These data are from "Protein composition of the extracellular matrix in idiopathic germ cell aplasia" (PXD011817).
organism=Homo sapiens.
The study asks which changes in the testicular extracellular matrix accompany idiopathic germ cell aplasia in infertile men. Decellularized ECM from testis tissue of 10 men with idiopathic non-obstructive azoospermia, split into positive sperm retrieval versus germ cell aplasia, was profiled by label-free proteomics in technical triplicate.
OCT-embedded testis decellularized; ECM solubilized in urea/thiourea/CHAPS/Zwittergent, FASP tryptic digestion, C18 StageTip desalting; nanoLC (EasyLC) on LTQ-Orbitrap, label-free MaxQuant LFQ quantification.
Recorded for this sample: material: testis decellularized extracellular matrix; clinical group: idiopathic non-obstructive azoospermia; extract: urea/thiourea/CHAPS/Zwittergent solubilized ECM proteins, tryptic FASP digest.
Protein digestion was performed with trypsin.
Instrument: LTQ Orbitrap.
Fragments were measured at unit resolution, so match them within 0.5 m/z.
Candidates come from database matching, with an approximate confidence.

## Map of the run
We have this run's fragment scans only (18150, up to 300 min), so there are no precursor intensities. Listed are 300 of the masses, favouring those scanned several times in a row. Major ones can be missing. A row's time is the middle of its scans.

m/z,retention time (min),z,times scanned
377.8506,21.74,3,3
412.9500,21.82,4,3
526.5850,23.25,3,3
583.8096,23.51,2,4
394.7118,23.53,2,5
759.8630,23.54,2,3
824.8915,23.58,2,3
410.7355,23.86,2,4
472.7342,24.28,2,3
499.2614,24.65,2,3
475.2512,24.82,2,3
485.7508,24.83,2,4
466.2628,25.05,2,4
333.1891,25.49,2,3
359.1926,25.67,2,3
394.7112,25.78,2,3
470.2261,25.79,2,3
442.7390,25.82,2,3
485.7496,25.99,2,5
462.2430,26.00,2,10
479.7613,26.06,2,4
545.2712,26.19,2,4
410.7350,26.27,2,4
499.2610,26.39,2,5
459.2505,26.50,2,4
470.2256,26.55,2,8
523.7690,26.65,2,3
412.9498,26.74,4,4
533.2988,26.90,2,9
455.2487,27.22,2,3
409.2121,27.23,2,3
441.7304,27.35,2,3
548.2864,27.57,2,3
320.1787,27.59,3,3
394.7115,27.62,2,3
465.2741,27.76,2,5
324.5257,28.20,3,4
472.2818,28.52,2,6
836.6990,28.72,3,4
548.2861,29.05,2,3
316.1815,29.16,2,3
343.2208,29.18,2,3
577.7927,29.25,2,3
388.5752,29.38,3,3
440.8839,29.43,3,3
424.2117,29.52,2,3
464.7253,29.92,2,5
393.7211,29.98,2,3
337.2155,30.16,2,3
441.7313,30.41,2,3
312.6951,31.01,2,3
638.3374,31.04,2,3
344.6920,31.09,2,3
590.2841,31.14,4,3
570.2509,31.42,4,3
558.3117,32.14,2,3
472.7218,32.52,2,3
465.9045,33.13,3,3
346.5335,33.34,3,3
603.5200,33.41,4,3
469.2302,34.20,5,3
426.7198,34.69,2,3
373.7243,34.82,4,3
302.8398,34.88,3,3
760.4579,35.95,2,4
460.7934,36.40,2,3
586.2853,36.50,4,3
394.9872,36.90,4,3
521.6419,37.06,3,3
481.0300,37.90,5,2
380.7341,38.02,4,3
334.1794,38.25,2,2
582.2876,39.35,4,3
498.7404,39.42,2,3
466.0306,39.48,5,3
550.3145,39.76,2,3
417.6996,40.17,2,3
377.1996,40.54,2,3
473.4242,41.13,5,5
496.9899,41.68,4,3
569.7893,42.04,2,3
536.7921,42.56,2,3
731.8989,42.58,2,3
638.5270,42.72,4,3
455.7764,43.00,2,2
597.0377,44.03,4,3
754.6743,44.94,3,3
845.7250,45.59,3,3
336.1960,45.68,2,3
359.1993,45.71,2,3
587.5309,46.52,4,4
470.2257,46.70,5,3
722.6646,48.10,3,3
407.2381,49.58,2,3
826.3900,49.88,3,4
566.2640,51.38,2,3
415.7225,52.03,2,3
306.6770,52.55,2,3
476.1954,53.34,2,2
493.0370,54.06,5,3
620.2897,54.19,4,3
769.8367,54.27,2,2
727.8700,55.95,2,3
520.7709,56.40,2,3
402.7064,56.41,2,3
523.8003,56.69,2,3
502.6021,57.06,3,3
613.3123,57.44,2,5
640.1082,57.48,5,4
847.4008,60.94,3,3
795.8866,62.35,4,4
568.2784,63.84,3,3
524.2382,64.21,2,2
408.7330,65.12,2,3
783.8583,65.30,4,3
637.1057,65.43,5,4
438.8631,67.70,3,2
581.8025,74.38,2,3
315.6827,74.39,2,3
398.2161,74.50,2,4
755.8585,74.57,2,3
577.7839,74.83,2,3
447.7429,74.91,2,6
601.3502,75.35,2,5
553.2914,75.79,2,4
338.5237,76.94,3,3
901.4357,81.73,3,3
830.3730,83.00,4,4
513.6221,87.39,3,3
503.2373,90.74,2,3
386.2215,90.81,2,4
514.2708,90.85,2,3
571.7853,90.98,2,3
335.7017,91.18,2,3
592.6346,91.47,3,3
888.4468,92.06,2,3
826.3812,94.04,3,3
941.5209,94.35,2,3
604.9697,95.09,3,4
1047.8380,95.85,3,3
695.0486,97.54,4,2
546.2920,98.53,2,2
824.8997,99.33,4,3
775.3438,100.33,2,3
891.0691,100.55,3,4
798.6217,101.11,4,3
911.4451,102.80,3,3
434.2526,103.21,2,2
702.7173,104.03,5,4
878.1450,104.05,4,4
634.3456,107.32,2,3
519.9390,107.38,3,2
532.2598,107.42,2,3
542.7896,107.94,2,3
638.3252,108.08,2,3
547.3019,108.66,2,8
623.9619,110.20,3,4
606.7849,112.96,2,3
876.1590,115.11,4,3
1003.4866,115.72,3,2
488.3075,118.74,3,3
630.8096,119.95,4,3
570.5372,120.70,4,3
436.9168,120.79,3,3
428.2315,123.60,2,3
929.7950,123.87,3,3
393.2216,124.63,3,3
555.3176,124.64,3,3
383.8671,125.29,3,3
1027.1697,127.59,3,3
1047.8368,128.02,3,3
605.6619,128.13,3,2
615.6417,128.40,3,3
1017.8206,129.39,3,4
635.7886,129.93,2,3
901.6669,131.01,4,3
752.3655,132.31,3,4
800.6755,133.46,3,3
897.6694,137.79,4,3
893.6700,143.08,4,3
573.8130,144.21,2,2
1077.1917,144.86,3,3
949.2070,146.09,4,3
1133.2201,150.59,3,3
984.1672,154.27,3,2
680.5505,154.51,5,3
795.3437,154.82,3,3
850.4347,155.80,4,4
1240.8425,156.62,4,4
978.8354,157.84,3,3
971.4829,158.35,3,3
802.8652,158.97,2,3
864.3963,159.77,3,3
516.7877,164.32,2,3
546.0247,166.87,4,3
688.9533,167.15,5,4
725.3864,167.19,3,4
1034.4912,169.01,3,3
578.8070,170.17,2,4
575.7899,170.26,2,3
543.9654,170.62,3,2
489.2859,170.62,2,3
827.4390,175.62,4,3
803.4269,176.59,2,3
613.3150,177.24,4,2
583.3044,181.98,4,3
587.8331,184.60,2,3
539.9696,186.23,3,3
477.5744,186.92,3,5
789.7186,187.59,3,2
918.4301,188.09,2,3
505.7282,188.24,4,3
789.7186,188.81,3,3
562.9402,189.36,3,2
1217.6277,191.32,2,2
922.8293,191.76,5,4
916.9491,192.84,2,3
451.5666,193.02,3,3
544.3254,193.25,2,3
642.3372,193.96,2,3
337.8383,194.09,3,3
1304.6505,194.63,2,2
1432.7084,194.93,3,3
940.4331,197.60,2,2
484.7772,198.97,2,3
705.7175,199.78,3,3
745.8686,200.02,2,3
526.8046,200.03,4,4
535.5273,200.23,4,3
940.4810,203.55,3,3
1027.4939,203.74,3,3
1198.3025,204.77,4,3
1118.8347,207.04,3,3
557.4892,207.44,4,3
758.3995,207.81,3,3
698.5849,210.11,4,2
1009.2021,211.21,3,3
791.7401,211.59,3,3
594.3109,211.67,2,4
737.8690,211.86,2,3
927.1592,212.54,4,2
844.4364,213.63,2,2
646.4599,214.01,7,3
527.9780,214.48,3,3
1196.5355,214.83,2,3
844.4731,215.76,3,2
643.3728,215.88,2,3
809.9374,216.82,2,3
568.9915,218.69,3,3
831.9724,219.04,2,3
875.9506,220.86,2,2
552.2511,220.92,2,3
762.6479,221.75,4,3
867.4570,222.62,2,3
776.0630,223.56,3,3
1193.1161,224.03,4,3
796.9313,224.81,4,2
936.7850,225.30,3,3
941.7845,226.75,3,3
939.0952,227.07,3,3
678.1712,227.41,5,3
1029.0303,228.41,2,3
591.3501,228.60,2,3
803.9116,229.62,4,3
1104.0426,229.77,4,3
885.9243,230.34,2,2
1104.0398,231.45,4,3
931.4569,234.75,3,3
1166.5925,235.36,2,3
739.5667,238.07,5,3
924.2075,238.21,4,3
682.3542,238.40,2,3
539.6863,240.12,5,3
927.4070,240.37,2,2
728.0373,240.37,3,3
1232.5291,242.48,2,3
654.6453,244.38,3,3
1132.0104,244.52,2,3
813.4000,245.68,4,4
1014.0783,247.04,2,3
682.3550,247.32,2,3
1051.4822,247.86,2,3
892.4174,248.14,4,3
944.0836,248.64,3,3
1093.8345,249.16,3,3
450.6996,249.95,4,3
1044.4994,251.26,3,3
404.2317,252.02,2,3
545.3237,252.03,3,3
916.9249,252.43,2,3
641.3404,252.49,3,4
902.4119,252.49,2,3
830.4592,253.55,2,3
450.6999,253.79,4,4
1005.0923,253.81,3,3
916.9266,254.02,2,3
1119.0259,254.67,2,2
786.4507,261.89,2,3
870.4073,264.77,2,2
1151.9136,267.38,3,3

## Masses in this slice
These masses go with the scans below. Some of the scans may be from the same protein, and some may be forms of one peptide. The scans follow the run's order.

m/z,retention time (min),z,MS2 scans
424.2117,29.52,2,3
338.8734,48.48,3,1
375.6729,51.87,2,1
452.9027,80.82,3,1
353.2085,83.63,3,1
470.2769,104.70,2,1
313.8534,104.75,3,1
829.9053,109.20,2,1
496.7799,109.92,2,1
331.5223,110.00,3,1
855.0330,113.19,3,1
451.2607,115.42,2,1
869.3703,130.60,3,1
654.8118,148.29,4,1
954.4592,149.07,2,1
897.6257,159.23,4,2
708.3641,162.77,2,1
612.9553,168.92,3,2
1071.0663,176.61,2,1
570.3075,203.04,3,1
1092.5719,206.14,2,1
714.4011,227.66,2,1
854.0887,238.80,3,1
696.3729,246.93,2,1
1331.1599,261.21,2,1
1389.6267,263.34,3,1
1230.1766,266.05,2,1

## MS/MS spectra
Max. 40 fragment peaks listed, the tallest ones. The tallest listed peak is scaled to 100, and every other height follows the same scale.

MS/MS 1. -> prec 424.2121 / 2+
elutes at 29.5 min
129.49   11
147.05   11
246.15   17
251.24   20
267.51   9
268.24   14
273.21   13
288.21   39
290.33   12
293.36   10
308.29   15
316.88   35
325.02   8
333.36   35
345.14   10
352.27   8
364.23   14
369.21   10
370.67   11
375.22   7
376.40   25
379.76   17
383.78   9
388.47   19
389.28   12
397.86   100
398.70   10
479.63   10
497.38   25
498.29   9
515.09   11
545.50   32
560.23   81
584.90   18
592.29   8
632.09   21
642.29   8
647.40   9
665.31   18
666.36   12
Match: QSSPDSVK
Est. probability: 65%
Protein: Collagen alpha-3(VI) chain (COL6A3, P12111), if the peptide is right
Annotation:
y(1)	147.05
y(2)	246.15
y(3)	333.36
y(5)	545.50
y(5)(2+)	273.21
y(6)(2+)	316.88
b(5)	515.09

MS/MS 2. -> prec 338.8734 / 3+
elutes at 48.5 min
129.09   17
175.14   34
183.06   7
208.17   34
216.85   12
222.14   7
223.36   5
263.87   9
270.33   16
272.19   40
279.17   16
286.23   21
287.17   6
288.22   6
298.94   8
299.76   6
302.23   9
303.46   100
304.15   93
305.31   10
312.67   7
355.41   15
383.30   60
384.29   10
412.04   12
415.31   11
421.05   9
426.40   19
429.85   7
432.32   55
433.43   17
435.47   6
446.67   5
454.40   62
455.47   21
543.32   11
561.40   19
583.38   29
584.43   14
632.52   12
Match: RLLAEKER
Est. probability: 99%
Protein: Prelamin-A/C (LMNA, P02545)
Annotation:
y(1)	175.14
y(2)	304.15
y(3)	432.32
y(3)(2+)	216.85
y(4)	561.40
y(5)	632.52
y(7)(2+)	429.85
b(2)	270.33
b(3)	383.30
b(4)	454.40
b(5)	583.38
y(2)-H2O	286.23
y(3)-NH3	415.31
y(4)-H2O	543.32
b(7)-H2O(2+)	412.04
a(1)	129.09
a(3)	355.41
b(7)(2+) or y(7)-H2O(2+)	421.05
b(3) isotope	384.29
y(3) isotope	433.43
b(4) isotope	455.47
b(5) isotope	584.43

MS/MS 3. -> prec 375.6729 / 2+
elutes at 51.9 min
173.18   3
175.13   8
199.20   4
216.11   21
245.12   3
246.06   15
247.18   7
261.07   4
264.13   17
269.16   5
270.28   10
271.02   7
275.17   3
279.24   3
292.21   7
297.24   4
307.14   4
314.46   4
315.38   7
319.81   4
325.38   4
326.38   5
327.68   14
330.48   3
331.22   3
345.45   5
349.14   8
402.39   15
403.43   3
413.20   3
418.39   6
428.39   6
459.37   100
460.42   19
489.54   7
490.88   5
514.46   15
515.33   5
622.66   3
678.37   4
Match: C[Carbamidomethyl]MGGVAR
Est. probability: 98%
Protein: 5'-nucleotidase (NT5E, P21589)
Annotation:
y(1)	175.13
y(2)	246.06
y(3)	345.45
y(4)	402.39
y(5)	459.37
b(2)	292.21
b(3)	349.14
b(3)-H2O	331.22
a(2)	264.13
y(4) isotope	403.43
y(5) isotope	460.42

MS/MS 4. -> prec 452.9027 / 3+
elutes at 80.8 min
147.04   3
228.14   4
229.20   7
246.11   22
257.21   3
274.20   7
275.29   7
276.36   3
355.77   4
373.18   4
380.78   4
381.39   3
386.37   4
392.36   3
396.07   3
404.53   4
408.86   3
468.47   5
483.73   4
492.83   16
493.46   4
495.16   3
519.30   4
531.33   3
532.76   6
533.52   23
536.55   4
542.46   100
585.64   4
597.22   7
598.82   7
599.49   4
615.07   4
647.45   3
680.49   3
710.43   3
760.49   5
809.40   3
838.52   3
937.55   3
Match: C[Carbamidomethyl]IVSHLQDEKK
Est. probability: 90%
Protein: Laminin subunit beta-2 (LAMB2, P55268)
Annotation:
y(4)	519.30
y(5)	647.45
y(6)	760.49
y(6)(2+)	380.78
y(8)(2+)	492.83
y(9)(2+)	542.46
y(10)(2+)	598.82
b(2)	274.20
b(3)	373.18
b(6)	710.43
b(6)(2+)	355.77
b(7)	838.52
y(3)-H2O	386.37
a(2)	246.11
y(9)-H2O(2+) or b(9)-NH3(2+)	533.52

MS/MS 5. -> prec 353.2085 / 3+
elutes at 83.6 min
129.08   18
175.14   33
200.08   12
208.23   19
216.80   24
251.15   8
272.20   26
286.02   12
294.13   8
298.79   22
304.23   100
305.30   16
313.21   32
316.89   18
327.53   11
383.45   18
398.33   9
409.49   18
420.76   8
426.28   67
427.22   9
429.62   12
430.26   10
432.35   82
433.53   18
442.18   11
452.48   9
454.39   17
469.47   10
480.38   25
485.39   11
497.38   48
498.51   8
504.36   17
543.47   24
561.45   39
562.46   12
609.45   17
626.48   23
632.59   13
Against scan 2, this peptide measures about 43.01 Da heavier. Recurring here: that scan's y(1), y(2), y(3), y(3)(2+) and y(4). Shifted by that mass: scan 2's b(2) to 313.21, b(3) to 426.28, b(4) to 497.38, b(5) to 626.48.
Match: [Carbamyl]-RLLAEKER
Est. probability: 90%
Protein: Prelamin-A/C (LMNA, P02545)
Annotation:
y(1)	175.14
y(2)	304.23
y(3)	432.35
y(3)(2+)	216.80
y(4)	561.45
y(5)(2+)	316.89
b(1)	200.08
b(2)	313.21
b(3)	426.28
b(4)	497.38
b(5)	626.48
a(3)	398.33
b(3) isotope	427.22
y(3) isotope	433.53
b(4) isotope	498.51
y(4) isotope	562.46

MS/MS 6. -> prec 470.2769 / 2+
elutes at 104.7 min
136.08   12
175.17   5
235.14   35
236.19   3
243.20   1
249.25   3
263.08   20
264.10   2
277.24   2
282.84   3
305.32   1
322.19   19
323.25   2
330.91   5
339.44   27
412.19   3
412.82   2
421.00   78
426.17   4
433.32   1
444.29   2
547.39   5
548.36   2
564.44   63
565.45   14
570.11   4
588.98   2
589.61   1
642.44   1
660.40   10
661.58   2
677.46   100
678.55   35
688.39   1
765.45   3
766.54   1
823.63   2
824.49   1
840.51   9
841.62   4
Match: VYLNKFR
Est. probability: 98%
Protein: Collagen alpha-3(VI) chain (COL6A3, P12111)
Annotation:
y(1)	175.17
y(2)	322.19
y(4)	564.44
y(4)(2+)	282.84
y(5)	677.46
y(5)(2+)	339.44
y(6)	840.51
y(6)(2+)	421.00
b(2)	263.08
b(6)	765.45
y(4)-NH3	547.39
y(5)-NH3	660.40
a(2)	235.14
immonium Y	136.08
y(4)-NH3 isotope	548.36
y(4) isotope	565.45
y(5)-NH3 isotope	661.58
y(5) isotope	678.55
b(6) isotope	766.54
y(6) isotope	841.62

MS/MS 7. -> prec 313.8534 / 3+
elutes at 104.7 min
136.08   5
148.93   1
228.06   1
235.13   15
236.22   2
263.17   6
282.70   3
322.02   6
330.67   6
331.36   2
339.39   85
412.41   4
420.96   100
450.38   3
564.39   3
Same neutral mass as scan 6, at another charge and at about the same time. Shared peaks include that scan's b(2), y(4), y(4)(2+), y(5)(2+) and y(6)(2+).
Match: VYLNKFR
Est. probability: 99%
Protein: Collagen alpha-3(VI) chain (COL6A3, P12111)
Annotation:
y(3)	450.38
y(4)	564.39
y(4)(2+)	282.70
y(5)(2+)	339.39
y(6)(2+)	420.96
b(2)	263.17
a(2)	235.13
immonium Y	136.08

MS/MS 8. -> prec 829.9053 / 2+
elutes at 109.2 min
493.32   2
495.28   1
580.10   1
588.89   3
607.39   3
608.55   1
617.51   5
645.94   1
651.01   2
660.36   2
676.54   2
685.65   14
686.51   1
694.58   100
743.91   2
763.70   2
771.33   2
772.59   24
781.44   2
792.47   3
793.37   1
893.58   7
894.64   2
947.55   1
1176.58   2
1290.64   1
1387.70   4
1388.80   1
Match: DGVPGGPGETGKNGGFGR
Est. probability: 99%
Protein: Collagen alpha-3(VI) chain (COL6A3, P12111)
Annotation:
y(5)	493.32
y(6)	607.39
y(8)	792.47
y(9)	893.58
y(12)	1176.58
y(12)(2+)	588.89
y(13)(2+)	617.51
y(15)	1387.70
y(15)(2+)	694.58
y(16)(2+)	743.91
y(17)(2+)	772.59
y(15)-H2O(2+)	685.65
y(6) isotope	608.55
y(8) isotope	793.37
y(9) isotope	894.64
y(15) isotope	1388.80

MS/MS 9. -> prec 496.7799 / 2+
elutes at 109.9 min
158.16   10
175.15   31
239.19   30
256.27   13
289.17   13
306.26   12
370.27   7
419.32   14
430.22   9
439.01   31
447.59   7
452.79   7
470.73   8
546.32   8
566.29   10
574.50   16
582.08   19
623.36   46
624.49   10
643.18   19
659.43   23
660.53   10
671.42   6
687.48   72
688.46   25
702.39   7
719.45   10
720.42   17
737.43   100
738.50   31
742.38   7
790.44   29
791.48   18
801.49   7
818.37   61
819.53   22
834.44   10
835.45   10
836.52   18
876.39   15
Match: VRNGFLMR
Est. probability: 99%
Protein: Collagen alpha-3(VI) chain (COL6A3, P12111)
Annotation:
y(1)	175.15
y(2)	306.26
y(3)	419.32
y(4)	566.29
y(5)	623.36
y(6)	737.43
y(7)(2+)	447.59
b(2)	256.27
b(3)	370.27
b(5)	574.50
b(6)	687.48
b(7)	818.37
y(1)-NH3	158.16
y(2)-NH3	289.17
y(6)-H2O	719.45
y(6)-NH3	720.42
b(2)-NH3	239.19
b(7)-NH3	801.49
a(6)	659.43
y(5) isotope	624.49
b(6) isotope	688.46
y(6) isotope	738.50
b(7) isotope	819.53

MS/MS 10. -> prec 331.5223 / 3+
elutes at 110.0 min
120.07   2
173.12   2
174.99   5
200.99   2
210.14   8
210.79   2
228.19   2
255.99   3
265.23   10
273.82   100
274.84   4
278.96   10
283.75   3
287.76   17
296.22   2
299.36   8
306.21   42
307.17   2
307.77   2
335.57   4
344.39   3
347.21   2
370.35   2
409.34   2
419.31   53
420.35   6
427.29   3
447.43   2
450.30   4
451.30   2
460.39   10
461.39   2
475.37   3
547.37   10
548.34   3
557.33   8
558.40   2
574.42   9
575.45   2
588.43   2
The same neutral mass as scan 9, in a different charge state and at about the same time. Shared peaks include scan 9's b(5), y(2), y(3) and y(7)(2+).
Match: VRNGFLMR
Est. probability: 99%
Protein: Collagen alpha-3(VI) chain (COL6A3, P12111)
Annotation:
y(2)	306.21
y(3)	419.31
y(3)(2+)	210.14
y(4)(2+)	283.75
y(7)(2+)	447.43
b(4)	427.29
b(5)	574.42
b(5)(2+)	287.76
b(6)(2+)	344.39
b(5)-NH3	557.33
b(5)-H2O(2+)	278.96
immonium F	120.07
y(3) isotope	420.35
b(5)-NH3 isotope	558.40
b(5) isotope	575.45

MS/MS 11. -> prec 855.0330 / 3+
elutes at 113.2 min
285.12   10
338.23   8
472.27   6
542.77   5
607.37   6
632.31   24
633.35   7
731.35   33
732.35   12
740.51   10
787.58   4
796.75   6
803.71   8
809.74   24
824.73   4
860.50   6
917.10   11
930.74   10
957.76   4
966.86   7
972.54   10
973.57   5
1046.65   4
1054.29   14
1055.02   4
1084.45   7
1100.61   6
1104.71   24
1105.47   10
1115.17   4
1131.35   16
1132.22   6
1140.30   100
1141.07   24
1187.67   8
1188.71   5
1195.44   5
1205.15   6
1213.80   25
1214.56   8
Match: HFATSC[Carbamidomethyl]HQDEYSQQIVC[Carbamidomethyl]HC[Carbamidomethyl]R
Est. probability: 99%
Protein: Laminin subunit beta-2 (LAMB2, P55268)
Annotation:
y(3)	472.27
y(4)	632.31
y(5)	731.35
y(7)	972.54
y(8)	1100.61
y(9)	1187.67
y(11)(2+)	740.51
y(14)(2+)	930.74
y(16)(2+)	1054.29
y(17)(2+)	1104.71
y(18)(2+)	1140.30
y(19)(2+)	1213.80
y(19)(3+)	809.74
b(2)	285.12
b(9)	1084.45
b(9)(2+)	542.77
b(10)(2+)	607.37
b(14)(2+)	860.50
b(15)(2+)	917.10
b(17)(2+)	1046.65
b(18)(2+)	1115.17
b(3)-H2O	338.23
y(4) isotope	633.35
y(7) isotope	973.57
y(9) isotope	1188.71

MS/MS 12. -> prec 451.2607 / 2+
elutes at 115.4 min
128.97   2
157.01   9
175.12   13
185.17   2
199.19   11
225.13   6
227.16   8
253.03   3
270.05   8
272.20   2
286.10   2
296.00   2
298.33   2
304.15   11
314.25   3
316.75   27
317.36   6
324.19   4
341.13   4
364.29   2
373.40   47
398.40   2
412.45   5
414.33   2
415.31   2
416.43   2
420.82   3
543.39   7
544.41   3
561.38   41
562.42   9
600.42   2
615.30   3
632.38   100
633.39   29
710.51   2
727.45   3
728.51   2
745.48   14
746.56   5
Relative to scan 5, the neutral mass is about 156.10 Da lighter. Shared peaks include scan 5's y(1), y(2), y(4) and y(5)(2+). Moved by the same mass: that scan's b(2) to 157.01 (b(1) here), b(3) to 270.05 (b(2) here), b(4) to 341.13 (b(3) here).
Match: [Carbamyl]-LLAEKER
Est. probability: 85%
Protein: Prelamin-A/C (LMNA, P02545)
Annotation:
y(1)	175.12
y(2)	304.15
y(4)	561.38
y(5)	632.38
y(5)(2+)	316.75
y(6)	745.48
y(6)(2+)	373.40
b(1)	157.01
b(2)	270.05
b(3)	341.13
y(3)-NH3	415.31
y(4)-H2O	543.39
y(5)-NH3	615.30
a(1)	128.97
y(4) isotope	562.42
y(5) isotope	633.39
y(6) isotope	746.56

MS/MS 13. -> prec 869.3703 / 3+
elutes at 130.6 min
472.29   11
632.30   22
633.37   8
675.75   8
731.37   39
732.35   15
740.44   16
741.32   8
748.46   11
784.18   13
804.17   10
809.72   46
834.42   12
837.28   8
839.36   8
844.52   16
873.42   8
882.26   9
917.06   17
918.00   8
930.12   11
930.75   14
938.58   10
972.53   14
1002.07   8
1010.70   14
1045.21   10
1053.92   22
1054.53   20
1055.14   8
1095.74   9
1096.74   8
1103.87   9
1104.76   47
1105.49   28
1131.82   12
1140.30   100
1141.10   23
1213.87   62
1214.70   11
Compared with scan 11, the neutral mass is about 43.01 Da heavier. Shared peaks include scan 11's y(7), y(11)(2+), y(14)(2+), y(16)(2+), y(17)(2+), y(18)(2+), y(19)(2+) and y(19)(3+). Shifted by that mass, divided by the ion's charge: that scan's b(15)(2+) to 938.58.
Match: [Carbamyl]-HFATSC[Carbamidomethyl]HQDEYSQQIVC[Carbamidomethyl]HC[Carbamidomethyl]R
Est. probability: 80%
Protein: Laminin subunit beta-2 (LAMB2, P55268), if the peptide is right
Annotation:
y(3)	472.29
y(4)	632.30
y(5)	731.37
y(6)	844.52
y(7)	972.53
y(10)(2+)	675.75
y(11)(2+)	740.44
y(14)(2+)	930.75
y(15)(2+)	1010.70
y(16)(2+)	1053.92
y(17)(2+)	1104.76
y(18)(2+)	1140.30
y(19)(2+)	1213.87
y(19)(3+)	809.72
b(15)(2+)	938.58
y(4) isotope	633.37
y(5) isotope	732.35

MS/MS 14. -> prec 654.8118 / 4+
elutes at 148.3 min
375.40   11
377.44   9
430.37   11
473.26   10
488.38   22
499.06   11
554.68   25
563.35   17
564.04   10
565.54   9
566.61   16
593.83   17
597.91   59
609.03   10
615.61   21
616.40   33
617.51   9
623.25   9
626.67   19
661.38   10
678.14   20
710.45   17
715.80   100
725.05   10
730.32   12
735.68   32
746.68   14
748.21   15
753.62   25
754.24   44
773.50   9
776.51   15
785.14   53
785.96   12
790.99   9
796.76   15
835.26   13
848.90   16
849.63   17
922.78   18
Match: [Carbamyl]-ADKDYHFKVDNDENEHQLSLR
Est. probability: 70%
Close rivals: ADK[Carbamyl]DYHFKVDNDENEHQLSLR - 10%
Protein: Nucleophosmin (NPM1, P06748), if the peptide is right
Annotation, assuming the first:
y(3)	375.40
y(4)	488.38
y(5)	616.40
y(6)	753.62
y(6)(2+)	377.44
y(8)(2+)	499.06
y(11)(2+)	678.14
y(12)(2+)	735.68
y(13)(2+)	785.14
y(14)(2+)	848.90
y(14)(3+)	566.61
y(15)(2+)	922.78
y(17)(3+)	715.80
b(4)	473.26
b(6)	773.50
b(12)(2+)	746.68
y(5) isotope	617.51

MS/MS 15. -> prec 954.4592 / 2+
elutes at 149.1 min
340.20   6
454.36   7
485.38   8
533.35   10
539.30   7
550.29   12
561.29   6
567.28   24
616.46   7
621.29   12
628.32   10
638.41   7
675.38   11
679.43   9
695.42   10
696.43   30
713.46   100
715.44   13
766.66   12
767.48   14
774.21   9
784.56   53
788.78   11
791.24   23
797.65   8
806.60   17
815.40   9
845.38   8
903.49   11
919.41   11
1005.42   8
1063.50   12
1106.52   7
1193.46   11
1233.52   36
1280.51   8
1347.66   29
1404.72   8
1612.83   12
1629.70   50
Match: ADRLTASSTC[Carbamidomethyl]GLNGPQPY
Est. probability: 99%
Protein: Laminin subunit beta-2 (LAMB2, P55268)
Annotation:
y(5)	561.29
y(6)	675.38
y(8)	845.38
y(9)	1005.42
y(10)	1106.52
y(11)	1193.46
y(12)	1280.51
y(17)(2+)	919.41
b(6)	628.32
b(7)	715.44
b(9)	903.49
b(10)	1063.50
b(12)	1233.52
b(13)	1347.66
b(14)	1404.72
b(16)	1629.70
b(16)(2+)	815.40
b(5)-H2O	539.30
b(8)-H2O	784.56
b(16)-NH3	1612.83

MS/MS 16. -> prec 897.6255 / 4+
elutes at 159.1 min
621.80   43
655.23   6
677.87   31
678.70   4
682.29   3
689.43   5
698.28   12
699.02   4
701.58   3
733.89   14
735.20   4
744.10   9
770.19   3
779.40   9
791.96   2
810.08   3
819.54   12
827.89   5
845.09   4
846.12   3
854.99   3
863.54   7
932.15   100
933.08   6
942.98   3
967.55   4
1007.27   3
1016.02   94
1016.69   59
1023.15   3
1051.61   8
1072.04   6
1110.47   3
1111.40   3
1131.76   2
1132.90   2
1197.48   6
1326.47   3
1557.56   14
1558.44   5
Match: [Carbamyl]-GNC[Carbamidomethyl]FC[Carbamidomethyl]YGHASEC[Carbamidomethyl]APAPGAPAHAEGMVHGAC[Carbamidomethyl]IC[Carbamidomethyl]K
Est. probability: 35%
Protein: Laminin subunit beta-2 (LAMB2, P55268), if the peptide is right
Annotation:
y(16)(2+)	854.99
y(18)(2+)	932.15
y(18)(3+)	621.80
y(20)(2+)	1016.02
y(20)(3+)	677.87
y(21)(2+)	1051.61
y(22)(2+)	1131.76
b(5)	682.29
b(9)	1110.47
b(10)	1197.48
b(11)	1326.47
b(12)(2+)	744.10
b(13)	1557.56
b(13)(2+)	779.40
b(14)(2+)	827.89
b(15)(2+)	863.54
y(15)(2+) or b(23)(3+)	819.54
b(9) isotope	1111.40
b(13) isotope	1558.44

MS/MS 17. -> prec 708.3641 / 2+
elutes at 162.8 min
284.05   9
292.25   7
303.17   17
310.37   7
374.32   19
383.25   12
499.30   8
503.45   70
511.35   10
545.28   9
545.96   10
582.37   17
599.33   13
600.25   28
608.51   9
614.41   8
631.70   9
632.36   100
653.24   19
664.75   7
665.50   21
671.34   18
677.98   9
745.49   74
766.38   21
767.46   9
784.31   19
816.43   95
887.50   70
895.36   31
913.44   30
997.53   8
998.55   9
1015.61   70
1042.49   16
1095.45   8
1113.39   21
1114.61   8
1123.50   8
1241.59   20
Match: AETVQAALEEAQR
Est. probability: 99%
Protein: Laminin subunit beta-2 (LAMB2, P55268)
Annotation:
y(2)	303.17
y(3)	374.32
y(4)	503.45
y(5)	632.36
y(6)	745.49
y(7)	816.43
y(8)	887.50
y(9)	1015.61
y(11)(2+)	608.51
b(6)	600.25
b(7)	671.34
b(8)	784.31
b(9)	913.44
b(10)	1042.49
b(11)	1113.39
b(12)	1241.59
y(5)-H2O	614.41
y(9)-H2O	997.53
y(9)-NH3	998.55
y(9)-H2O(2+)	499.30
y(11)-H2O(2+)	599.33
b(3)-H2O	284.05
b(4)-H2O	383.25
b(5)-H2O	511.35
b(6)-H2O	582.37
b(7)-H2O	653.24
b(8)-H2O	766.38
b(9)-H2O	895.36
b(11)-H2O	1095.45

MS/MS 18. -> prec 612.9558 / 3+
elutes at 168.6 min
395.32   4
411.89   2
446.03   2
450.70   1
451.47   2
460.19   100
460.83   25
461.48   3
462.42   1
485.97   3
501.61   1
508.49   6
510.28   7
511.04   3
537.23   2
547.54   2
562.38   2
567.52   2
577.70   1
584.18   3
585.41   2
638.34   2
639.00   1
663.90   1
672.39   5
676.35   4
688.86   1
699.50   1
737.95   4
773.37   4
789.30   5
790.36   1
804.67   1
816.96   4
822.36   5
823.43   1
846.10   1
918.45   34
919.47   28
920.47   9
Match: none found

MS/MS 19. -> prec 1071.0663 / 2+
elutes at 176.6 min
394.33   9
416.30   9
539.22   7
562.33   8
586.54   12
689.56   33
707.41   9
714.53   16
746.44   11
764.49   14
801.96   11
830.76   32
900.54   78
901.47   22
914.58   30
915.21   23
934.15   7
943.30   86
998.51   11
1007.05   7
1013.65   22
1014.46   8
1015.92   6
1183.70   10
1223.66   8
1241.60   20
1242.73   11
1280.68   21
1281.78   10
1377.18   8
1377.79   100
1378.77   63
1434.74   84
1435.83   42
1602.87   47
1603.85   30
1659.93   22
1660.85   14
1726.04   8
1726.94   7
Match: GAQGPAGPAGPPGLIGEQGISGPR
Est. probability: 99%
Protein: Collagen alpha-3(VI) chain (COL6A3, P12111)
Annotation:
y(4)	416.30
y(6)	586.54
y(7)	714.53
y(9)	900.54
y(10)	1013.65
y(12)	1183.70
y(14)	1377.79
y(14)(2+)	689.56
y(15)	1434.74
y(17)	1602.87
y(17)(2+)	801.96
y(18)	1659.93
y(18)(2+)	830.76
y(20)(2+)	914.58
y(21)(2+)	943.30
y(22)(2+)	1007.05
b(7)	539.22
b(9)	707.41
b(10)	764.49
b(15)	1241.60
b(20)	1726.04
y(21)-H2O(2+)	934.15
b(5)-NH3	394.33
b(10)-H2O	746.44
b(13)-NH3	998.51
b(15)-H2O	1223.66
y(13) or b(16)-H2O	1280.68
y(9) isotope	901.47
y(10) isotope	1014.46
b(15) isotope	1242.73
y(14) isotope	1378.77
y(15) isotope	1435.83
y(17) isotope	1603.85
y(18) isotope	1660.85
b(20) isotope	1726.94

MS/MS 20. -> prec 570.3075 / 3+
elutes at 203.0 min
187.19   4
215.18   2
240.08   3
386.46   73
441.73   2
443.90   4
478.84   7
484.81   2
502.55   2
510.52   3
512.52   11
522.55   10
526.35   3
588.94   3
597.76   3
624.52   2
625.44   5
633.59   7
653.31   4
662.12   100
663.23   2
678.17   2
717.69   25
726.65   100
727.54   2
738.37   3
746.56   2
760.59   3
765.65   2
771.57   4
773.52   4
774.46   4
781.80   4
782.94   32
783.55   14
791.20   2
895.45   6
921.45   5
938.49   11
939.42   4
Match: [Carbamyl]-TLEGELHDLRGQVAK
Est. probability: 85%
Protein: Prelamin-A/C (LMNA, P02545)
Annotation:
y(7)	771.57
y(7)(2+)	386.46
y(8)(2+)	443.90
y(9)(2+)	512.52
y(12)(2+)	662.12
y(13)(2+)	726.65
y(14)(2+)	782.94
y(14)(3+)	522.55
b(8)	938.49
b(9)(2+)	526.35
b(13)(2+)	746.56
y(13)-H2O(2+)	717.69
b(8) isotope	939.42

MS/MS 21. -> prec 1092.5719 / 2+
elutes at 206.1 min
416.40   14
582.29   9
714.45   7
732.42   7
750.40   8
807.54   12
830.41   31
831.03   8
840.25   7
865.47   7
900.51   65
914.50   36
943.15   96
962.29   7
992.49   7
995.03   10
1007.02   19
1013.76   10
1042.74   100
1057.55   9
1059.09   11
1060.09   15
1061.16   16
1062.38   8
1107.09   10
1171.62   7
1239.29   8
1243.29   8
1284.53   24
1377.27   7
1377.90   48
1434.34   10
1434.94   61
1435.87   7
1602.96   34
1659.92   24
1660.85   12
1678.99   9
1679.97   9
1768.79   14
Compared with scan 19, this peptide measures about 43.01 Da heavier. Recurring here: that scan's y(14), y(15), y(17), y(18), y(18)(2+), y(20)(2+), y(21)(2+) and y(22)(2+). Shifted by that mass: scan 19's b(7) to 582.29, b(9) to 750.40, b(10) to 807.54, b(15) to 1284.53, b(20) to 1768.79.
Match: [Carbamyl]-GAQGPAGPAGPPGLIGEQGISGPR
Est. probability: 80%
Protein: Collagen alpha-3(VI) chain (COL6A3, P12111), if the peptide is right
Annotation:
y(4)	416.40
y(7)	714.45
y(9)	900.51
y(10)	1013.76
y(14)	1377.90
y(15)	1434.94
y(17)	1602.96
y(18)	1659.92
y(18)(2+)	830.41
y(20)(2+)	914.50
y(21)(2+)	943.15
y(22)(2+)	1007.02
y(23)(2+)	1042.74
b(7)	582.29
b(9)	750.40
b(10)	807.54
b(14)	1171.62
b(15)	1284.53
b(20)	1768.79
b(9)-H2O	732.42
y(15) isotope	1435.87
y(18) isotope	1660.85

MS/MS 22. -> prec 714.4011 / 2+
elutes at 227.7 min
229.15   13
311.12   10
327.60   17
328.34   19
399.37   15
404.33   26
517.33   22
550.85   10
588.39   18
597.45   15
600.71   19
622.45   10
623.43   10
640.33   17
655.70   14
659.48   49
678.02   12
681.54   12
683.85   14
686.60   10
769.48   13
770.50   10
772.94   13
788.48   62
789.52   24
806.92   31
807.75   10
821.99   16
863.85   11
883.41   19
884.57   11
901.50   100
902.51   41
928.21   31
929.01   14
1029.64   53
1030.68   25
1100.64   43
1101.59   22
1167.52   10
Match: [Carbamyl]-GQVAKLEAALGEAK
Est. probability: 80%
Protein: Prelamin-A/C (LMNA, P02545), if the peptide is right
Annotation:
y(4)	404.33
y(5)	517.33
y(6)	588.39
y(7)	659.48
y(8)	788.48
y(9)	901.50
y(10)	1029.64
y(11)	1100.64
y(11)(2+)	550.85
y(12)(2+)	600.71
b(2)	229.15
b(3)	328.34
b(4)	399.37
b(6)	640.33
b(7)	769.48
b(3)-NH3	311.12
b(6)-H2O	622.45
b(6)-NH3	623.43
y(8) isotope	789.52
y(9) isotope	902.51
y(10) isotope	1030.68
y(11) isotope	1101.59

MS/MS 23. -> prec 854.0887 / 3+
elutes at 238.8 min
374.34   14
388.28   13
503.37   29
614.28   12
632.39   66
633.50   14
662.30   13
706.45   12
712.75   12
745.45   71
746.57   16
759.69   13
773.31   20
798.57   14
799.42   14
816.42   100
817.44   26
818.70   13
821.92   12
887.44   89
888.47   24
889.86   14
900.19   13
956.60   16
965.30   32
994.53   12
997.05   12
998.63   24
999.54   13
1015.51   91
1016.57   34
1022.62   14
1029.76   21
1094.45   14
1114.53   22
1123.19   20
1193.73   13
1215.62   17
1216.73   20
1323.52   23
Against scan 17, the neutral mass is about 1144.53 Da heavier. Recurring here: scan 17's y(3), y(4), y(5), y(6), y(7), y(8) and y(9).
Match: [Carbamyl]-SWAEDEKQKAETVQAALEEAQR
Est. probability: 80%
Protein: Laminin subunit beta-2 (LAMB2, P55268), if the peptide is right
Annotation:
y(3)	374.34
y(4)	503.37
y(5)	632.39
y(6)	745.45
y(7)	816.42
y(8)	887.44
y(9)	1015.51
y(10)	1114.53
y(18)(2+)	1022.62
b(3)	388.28
b(10)	1216.73
b(13)(2+)	773.31
b(18)(2+)	1029.76
b(19)(2+)	1094.45
b(21)(2+)	1193.73
y(7)-H2O	798.57
y(9)-NH3	998.63
b(5)-H2O or y(5)-H2O	614.28
y(17)(2+) or b(17)(2+)	965.30
y(11) or y(21)(2+)	1215.62
y(5) isotope	633.50
y(6) isotope	746.57
y(7) isotope	817.44
y(8) isotope	888.47
y(9)-NH3 isotope	999.54
y(9) isotope	1016.57

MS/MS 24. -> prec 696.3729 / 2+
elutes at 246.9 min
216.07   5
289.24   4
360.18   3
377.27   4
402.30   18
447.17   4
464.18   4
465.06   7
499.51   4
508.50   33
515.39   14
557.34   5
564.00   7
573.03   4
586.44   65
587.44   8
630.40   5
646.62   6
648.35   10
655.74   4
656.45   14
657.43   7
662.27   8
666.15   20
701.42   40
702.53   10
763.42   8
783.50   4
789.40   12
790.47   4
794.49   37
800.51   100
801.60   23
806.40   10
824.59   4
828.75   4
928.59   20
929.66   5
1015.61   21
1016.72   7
Match: [Carbamyl]-GFESKVDAILNR
Est. probability: 85%
Protein: Collagen alpha-3(VI) chain (COL6A3, P12111)
Annotation:
y(2)	289.24
y(3)	402.30
y(4)	515.39
y(5)	586.44
y(6)	701.42
y(7)	800.51
y(8)	928.59
y(8)(2+)	465.06
y(9)	1015.61
y(9)(2+)	508.50
y(10)(2+)	573.03
y(11)(2+)	646.62
b(3)	377.27
b(4)	464.18
b(7)	806.40
y(7)-NH3	783.50
b(3)-NH3	360.18
b(4)-NH3	447.17
b(7)-NH3	789.40
y(5) isotope	587.44
y(6) isotope	702.53
b(7)-NH3 isotope	790.47
y(7) isotope	801.60
y(8) isotope	929.66
y(9) isotope	1016.72

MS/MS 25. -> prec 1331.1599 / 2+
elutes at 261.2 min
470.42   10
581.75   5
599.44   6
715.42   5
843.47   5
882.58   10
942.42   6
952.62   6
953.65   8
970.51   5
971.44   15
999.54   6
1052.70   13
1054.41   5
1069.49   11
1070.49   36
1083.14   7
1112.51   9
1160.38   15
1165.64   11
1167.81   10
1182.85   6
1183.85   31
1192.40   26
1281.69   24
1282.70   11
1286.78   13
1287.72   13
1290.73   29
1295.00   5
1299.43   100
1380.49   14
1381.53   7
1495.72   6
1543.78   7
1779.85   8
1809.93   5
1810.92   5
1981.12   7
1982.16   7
Match: YDAM[Oxidation]ALGNHEFDNGVEGLIEPLLK
Est. probability: 90%
Protein: 5'-nucleotidase (NT5E, P21589)
Annotation:
y(4)	470.42
y(5)	599.44
y(8)	882.58
y(11)	1167.81
y(12)	1281.69
y(14)	1543.78
y(16)	1809.93
y(18)	1981.12
y(20)(2+)	1083.14
y(22)(2+)	1192.40
b(12)	1380.49
b(16)	1779.85
y(17)-H2O(2+)	953.65
b(9)-H2O	971.44
y(12) isotope	1282.70
b(12) isotope	1381.53
y(16) isotope	1810.92
y(18) isotope	1982.16

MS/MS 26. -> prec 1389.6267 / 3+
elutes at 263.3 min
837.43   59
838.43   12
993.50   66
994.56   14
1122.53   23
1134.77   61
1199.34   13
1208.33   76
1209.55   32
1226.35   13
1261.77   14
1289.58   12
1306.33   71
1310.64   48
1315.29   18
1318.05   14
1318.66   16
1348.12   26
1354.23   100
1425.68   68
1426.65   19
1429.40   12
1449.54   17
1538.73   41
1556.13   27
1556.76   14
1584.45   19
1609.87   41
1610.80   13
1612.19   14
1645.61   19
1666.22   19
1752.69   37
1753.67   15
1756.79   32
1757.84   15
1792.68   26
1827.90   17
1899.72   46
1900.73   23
Match: DKC[Carbamidomethyl]P[Oxidation]C[Carbamidomethyl]C[Carbamidomethyl]YGPLEC[Carbamidomethyl]PVFPTELAFALDTSEGVNQDTFGR
Est. probability: 20%
Close rivals: DKC[Carbamidomethyl]PC[Carbamidomethyl]C[Carbamidomethyl]YGP[Oxidation]LEC[Carbamidomethyl]PVFPTELAFALDTSEGVNQDTFGR - 15%
Protein: Collagen alpha-3(VI) chain (COL6A3, P12111), if the peptide is right
Annotation, assuming the first:
y(7)	837.43
y(9)	993.50
y(10)	1122.53
y(11)	1209.55
y(12)	1310.64
y(13)	1425.68
y(14)	1538.73
y(15)	1609.87
y(16)	1756.79
y(17)	1827.90
y(21)(2+)	1134.77
y(22)(2+)	1208.33
y(24)(2+)	1306.33
y(28)(2+)	1556.13
y(29)(2+)	1584.45
b(14)	1752.69
b(15)	1899.72
b(22)(2+)	1315.29
b(24)(2+)	1429.40
y(22)-H2O(2+)	1199.34
b(29)(2+) or y(30)(2+)	1666.22
y(7) isotope	838.43
y(9) isotope	994.56
y(13) isotope	1426.65
y(15) isotope	1610.80
b(14) isotope	1753.67
y(16) isotope	1757.84
b(15) isotope	1900.73

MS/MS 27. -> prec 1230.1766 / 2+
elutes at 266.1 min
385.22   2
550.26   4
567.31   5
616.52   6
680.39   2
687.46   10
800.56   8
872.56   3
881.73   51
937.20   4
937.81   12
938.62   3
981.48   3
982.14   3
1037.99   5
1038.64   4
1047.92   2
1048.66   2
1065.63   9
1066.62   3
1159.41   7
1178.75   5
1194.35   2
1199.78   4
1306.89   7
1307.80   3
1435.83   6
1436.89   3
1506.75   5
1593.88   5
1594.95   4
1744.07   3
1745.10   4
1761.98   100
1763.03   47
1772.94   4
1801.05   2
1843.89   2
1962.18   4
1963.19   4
Match: [Carbamyl]-VLELSIPASAEQIQHLAGAIAER
Est. probability: 85%
Protein: Laminin subunit beta-2 (LAMB2, P55268)
Annotation:
y(6)	616.52
y(7)	687.46
y(8)	800.56
y(10)	1065.63
y(11)	1178.75
y(12)	1306.89
y(13)	1435.83
y(14)	1506.75
y(15)	1593.88
y(17)	1761.98
y(17)(2+)	881.73
y(19)	1962.18
y(22)(2+)	1159.41
b(3)	385.22
b(16)	1772.94
y(10)-NH3	1048.66
y(17)-H2O	1744.07
y(17)-H2O(2+)	872.56
b(5)-H2O	567.31
b(6)-H2O	680.39
y(18)(2+) or y(9)	937.81
y(10) isotope	1066.62
y(12) isotope	1307.80
y(13) isotope	1436.89
y(15) isotope	1594.95
y(17) isotope	1763.03
y(19) isotope	1963.19

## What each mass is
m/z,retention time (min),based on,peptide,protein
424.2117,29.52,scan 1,QSSPDSVK (uncertain),"COL6A3, if the peptide is right"
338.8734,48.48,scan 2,RLLAEKER,LMNA
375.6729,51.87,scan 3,C[Carbamidomethyl]MGGVAR,NT5E
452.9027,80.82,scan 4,C[Carbamidomethyl]IVSHLQDEKK,LAMB2
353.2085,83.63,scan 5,[Carbamyl]-RLLAEKER,LMNA
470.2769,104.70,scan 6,VYLNKFR,COL6A3
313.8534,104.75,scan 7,VYLNKFR,COL6A3
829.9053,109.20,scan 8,DGVPGGPGETGKNGGFGR,COL6A3
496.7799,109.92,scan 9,VRNGFLMR,COL6A3
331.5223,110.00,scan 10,VRNGFLMR,COL6A3
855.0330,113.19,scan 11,HFATSC[Carbamidomethyl]HQDEYSQQIVC[Carbamidomethyl]HC[Carbamidomethyl]R,LAMB2
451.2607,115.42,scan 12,[Carbamyl]-LLAEKER,LMNA
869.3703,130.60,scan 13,[Carbamyl]-HFATSC[Carbamidomethyl]HQDEYSQQIVC[Carbamidomethyl]HC[Carbamidomethyl]R (uncertain),"LAMB2, if the peptide is right"
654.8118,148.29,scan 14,[Carbamyl]-ADKDYHFKVDNDENEHQLSLR (uncertain),"NPM1, if the peptide is right"
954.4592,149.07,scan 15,ADRLTASSTC[Carbamidomethyl]GLNGPQPY,LAMB2
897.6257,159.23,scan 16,[Carbamyl]-GNC[Carbamidomethyl]FC[Carbamidomethyl]YGHASEC[Carbamidomethyl]APAPGAPAHAEGMVHGAC[Carbamidomethyl]IC[Carbamidomethyl]K (only a guess),"LAMB2, if the peptide is right"
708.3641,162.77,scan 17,AETVQAALEEAQR,LAMB2
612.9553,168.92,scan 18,unknown,-
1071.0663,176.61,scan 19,GAQGPAGPAGPPGLIGEQGISGPR,COL6A3
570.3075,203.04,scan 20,[Carbamyl]-TLEGELHDLRGQVAK,LMNA
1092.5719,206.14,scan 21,[Carbamyl]-GAQGPAGPAGPPGLIGEQGISGPR (uncertain),"COL6A3, if the peptide is right"
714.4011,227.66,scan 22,[Carbamyl]-GQVAKLEAALGEAK (uncertain),"LMNA, if the peptide is right"
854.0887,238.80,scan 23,[Carbamyl]-SWAEDEKQKAETVQAALEEAQR (uncertain),"LAMB2, if the peptide is right"
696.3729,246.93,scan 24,[Carbamyl]-GFESKVDAILNR,COL6A3
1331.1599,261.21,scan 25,YDAM[Oxidation]ALGNHEFDNGVEGLIEPLLK,NT5E
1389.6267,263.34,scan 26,DKC[Carbamidomethyl]P[Oxidation]C[Carbamidomethyl]C[Carbamidomethyl]YGPLEC[Carbamidomethyl]PVFPTELAFALDTSEGVNQDTFGR (only a guess),"COL6A3, if the peptide is right"
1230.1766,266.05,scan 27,[Carbamyl]-VLELSIPASAEQIQHLAGAIAER,LAMB2

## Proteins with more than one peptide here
- Scans 2, 5, 12 and 20: 3 peptides of Prelamin-A/C (LMNA, P02545). These scans cover residues 157-171 and 336-343 of its 664 residues. Scan 22 may belong here too.
- Scans 3 and 25: 2 peptides of 5'-nucleotidase (NT5E, P21589). These scans cover residues 57-63 and 110-133 of its 574 residues.
- Scans 4, 11, 15, 17 and 27: 5 peptides of Laminin subunit beta-2 (LAMB2, P55268). These scans cover residues 59-87, 938-957, 1540-1562 and 1604-1616 of its 1798 residues. Scans 13, 16 and 23 may belong here too.
- Scans 6, 7, 8, 9, 10, 19 and 24: 5 peptides of Collagen alpha-3(VI) chain (COL6A3, P12111). These scans cover residues 1857-1868, 1932-1938, 2185-2202, 2228-2251 and 2502-2509 of its 3177 residues. Scans 1, 21 and 26 may belong here too.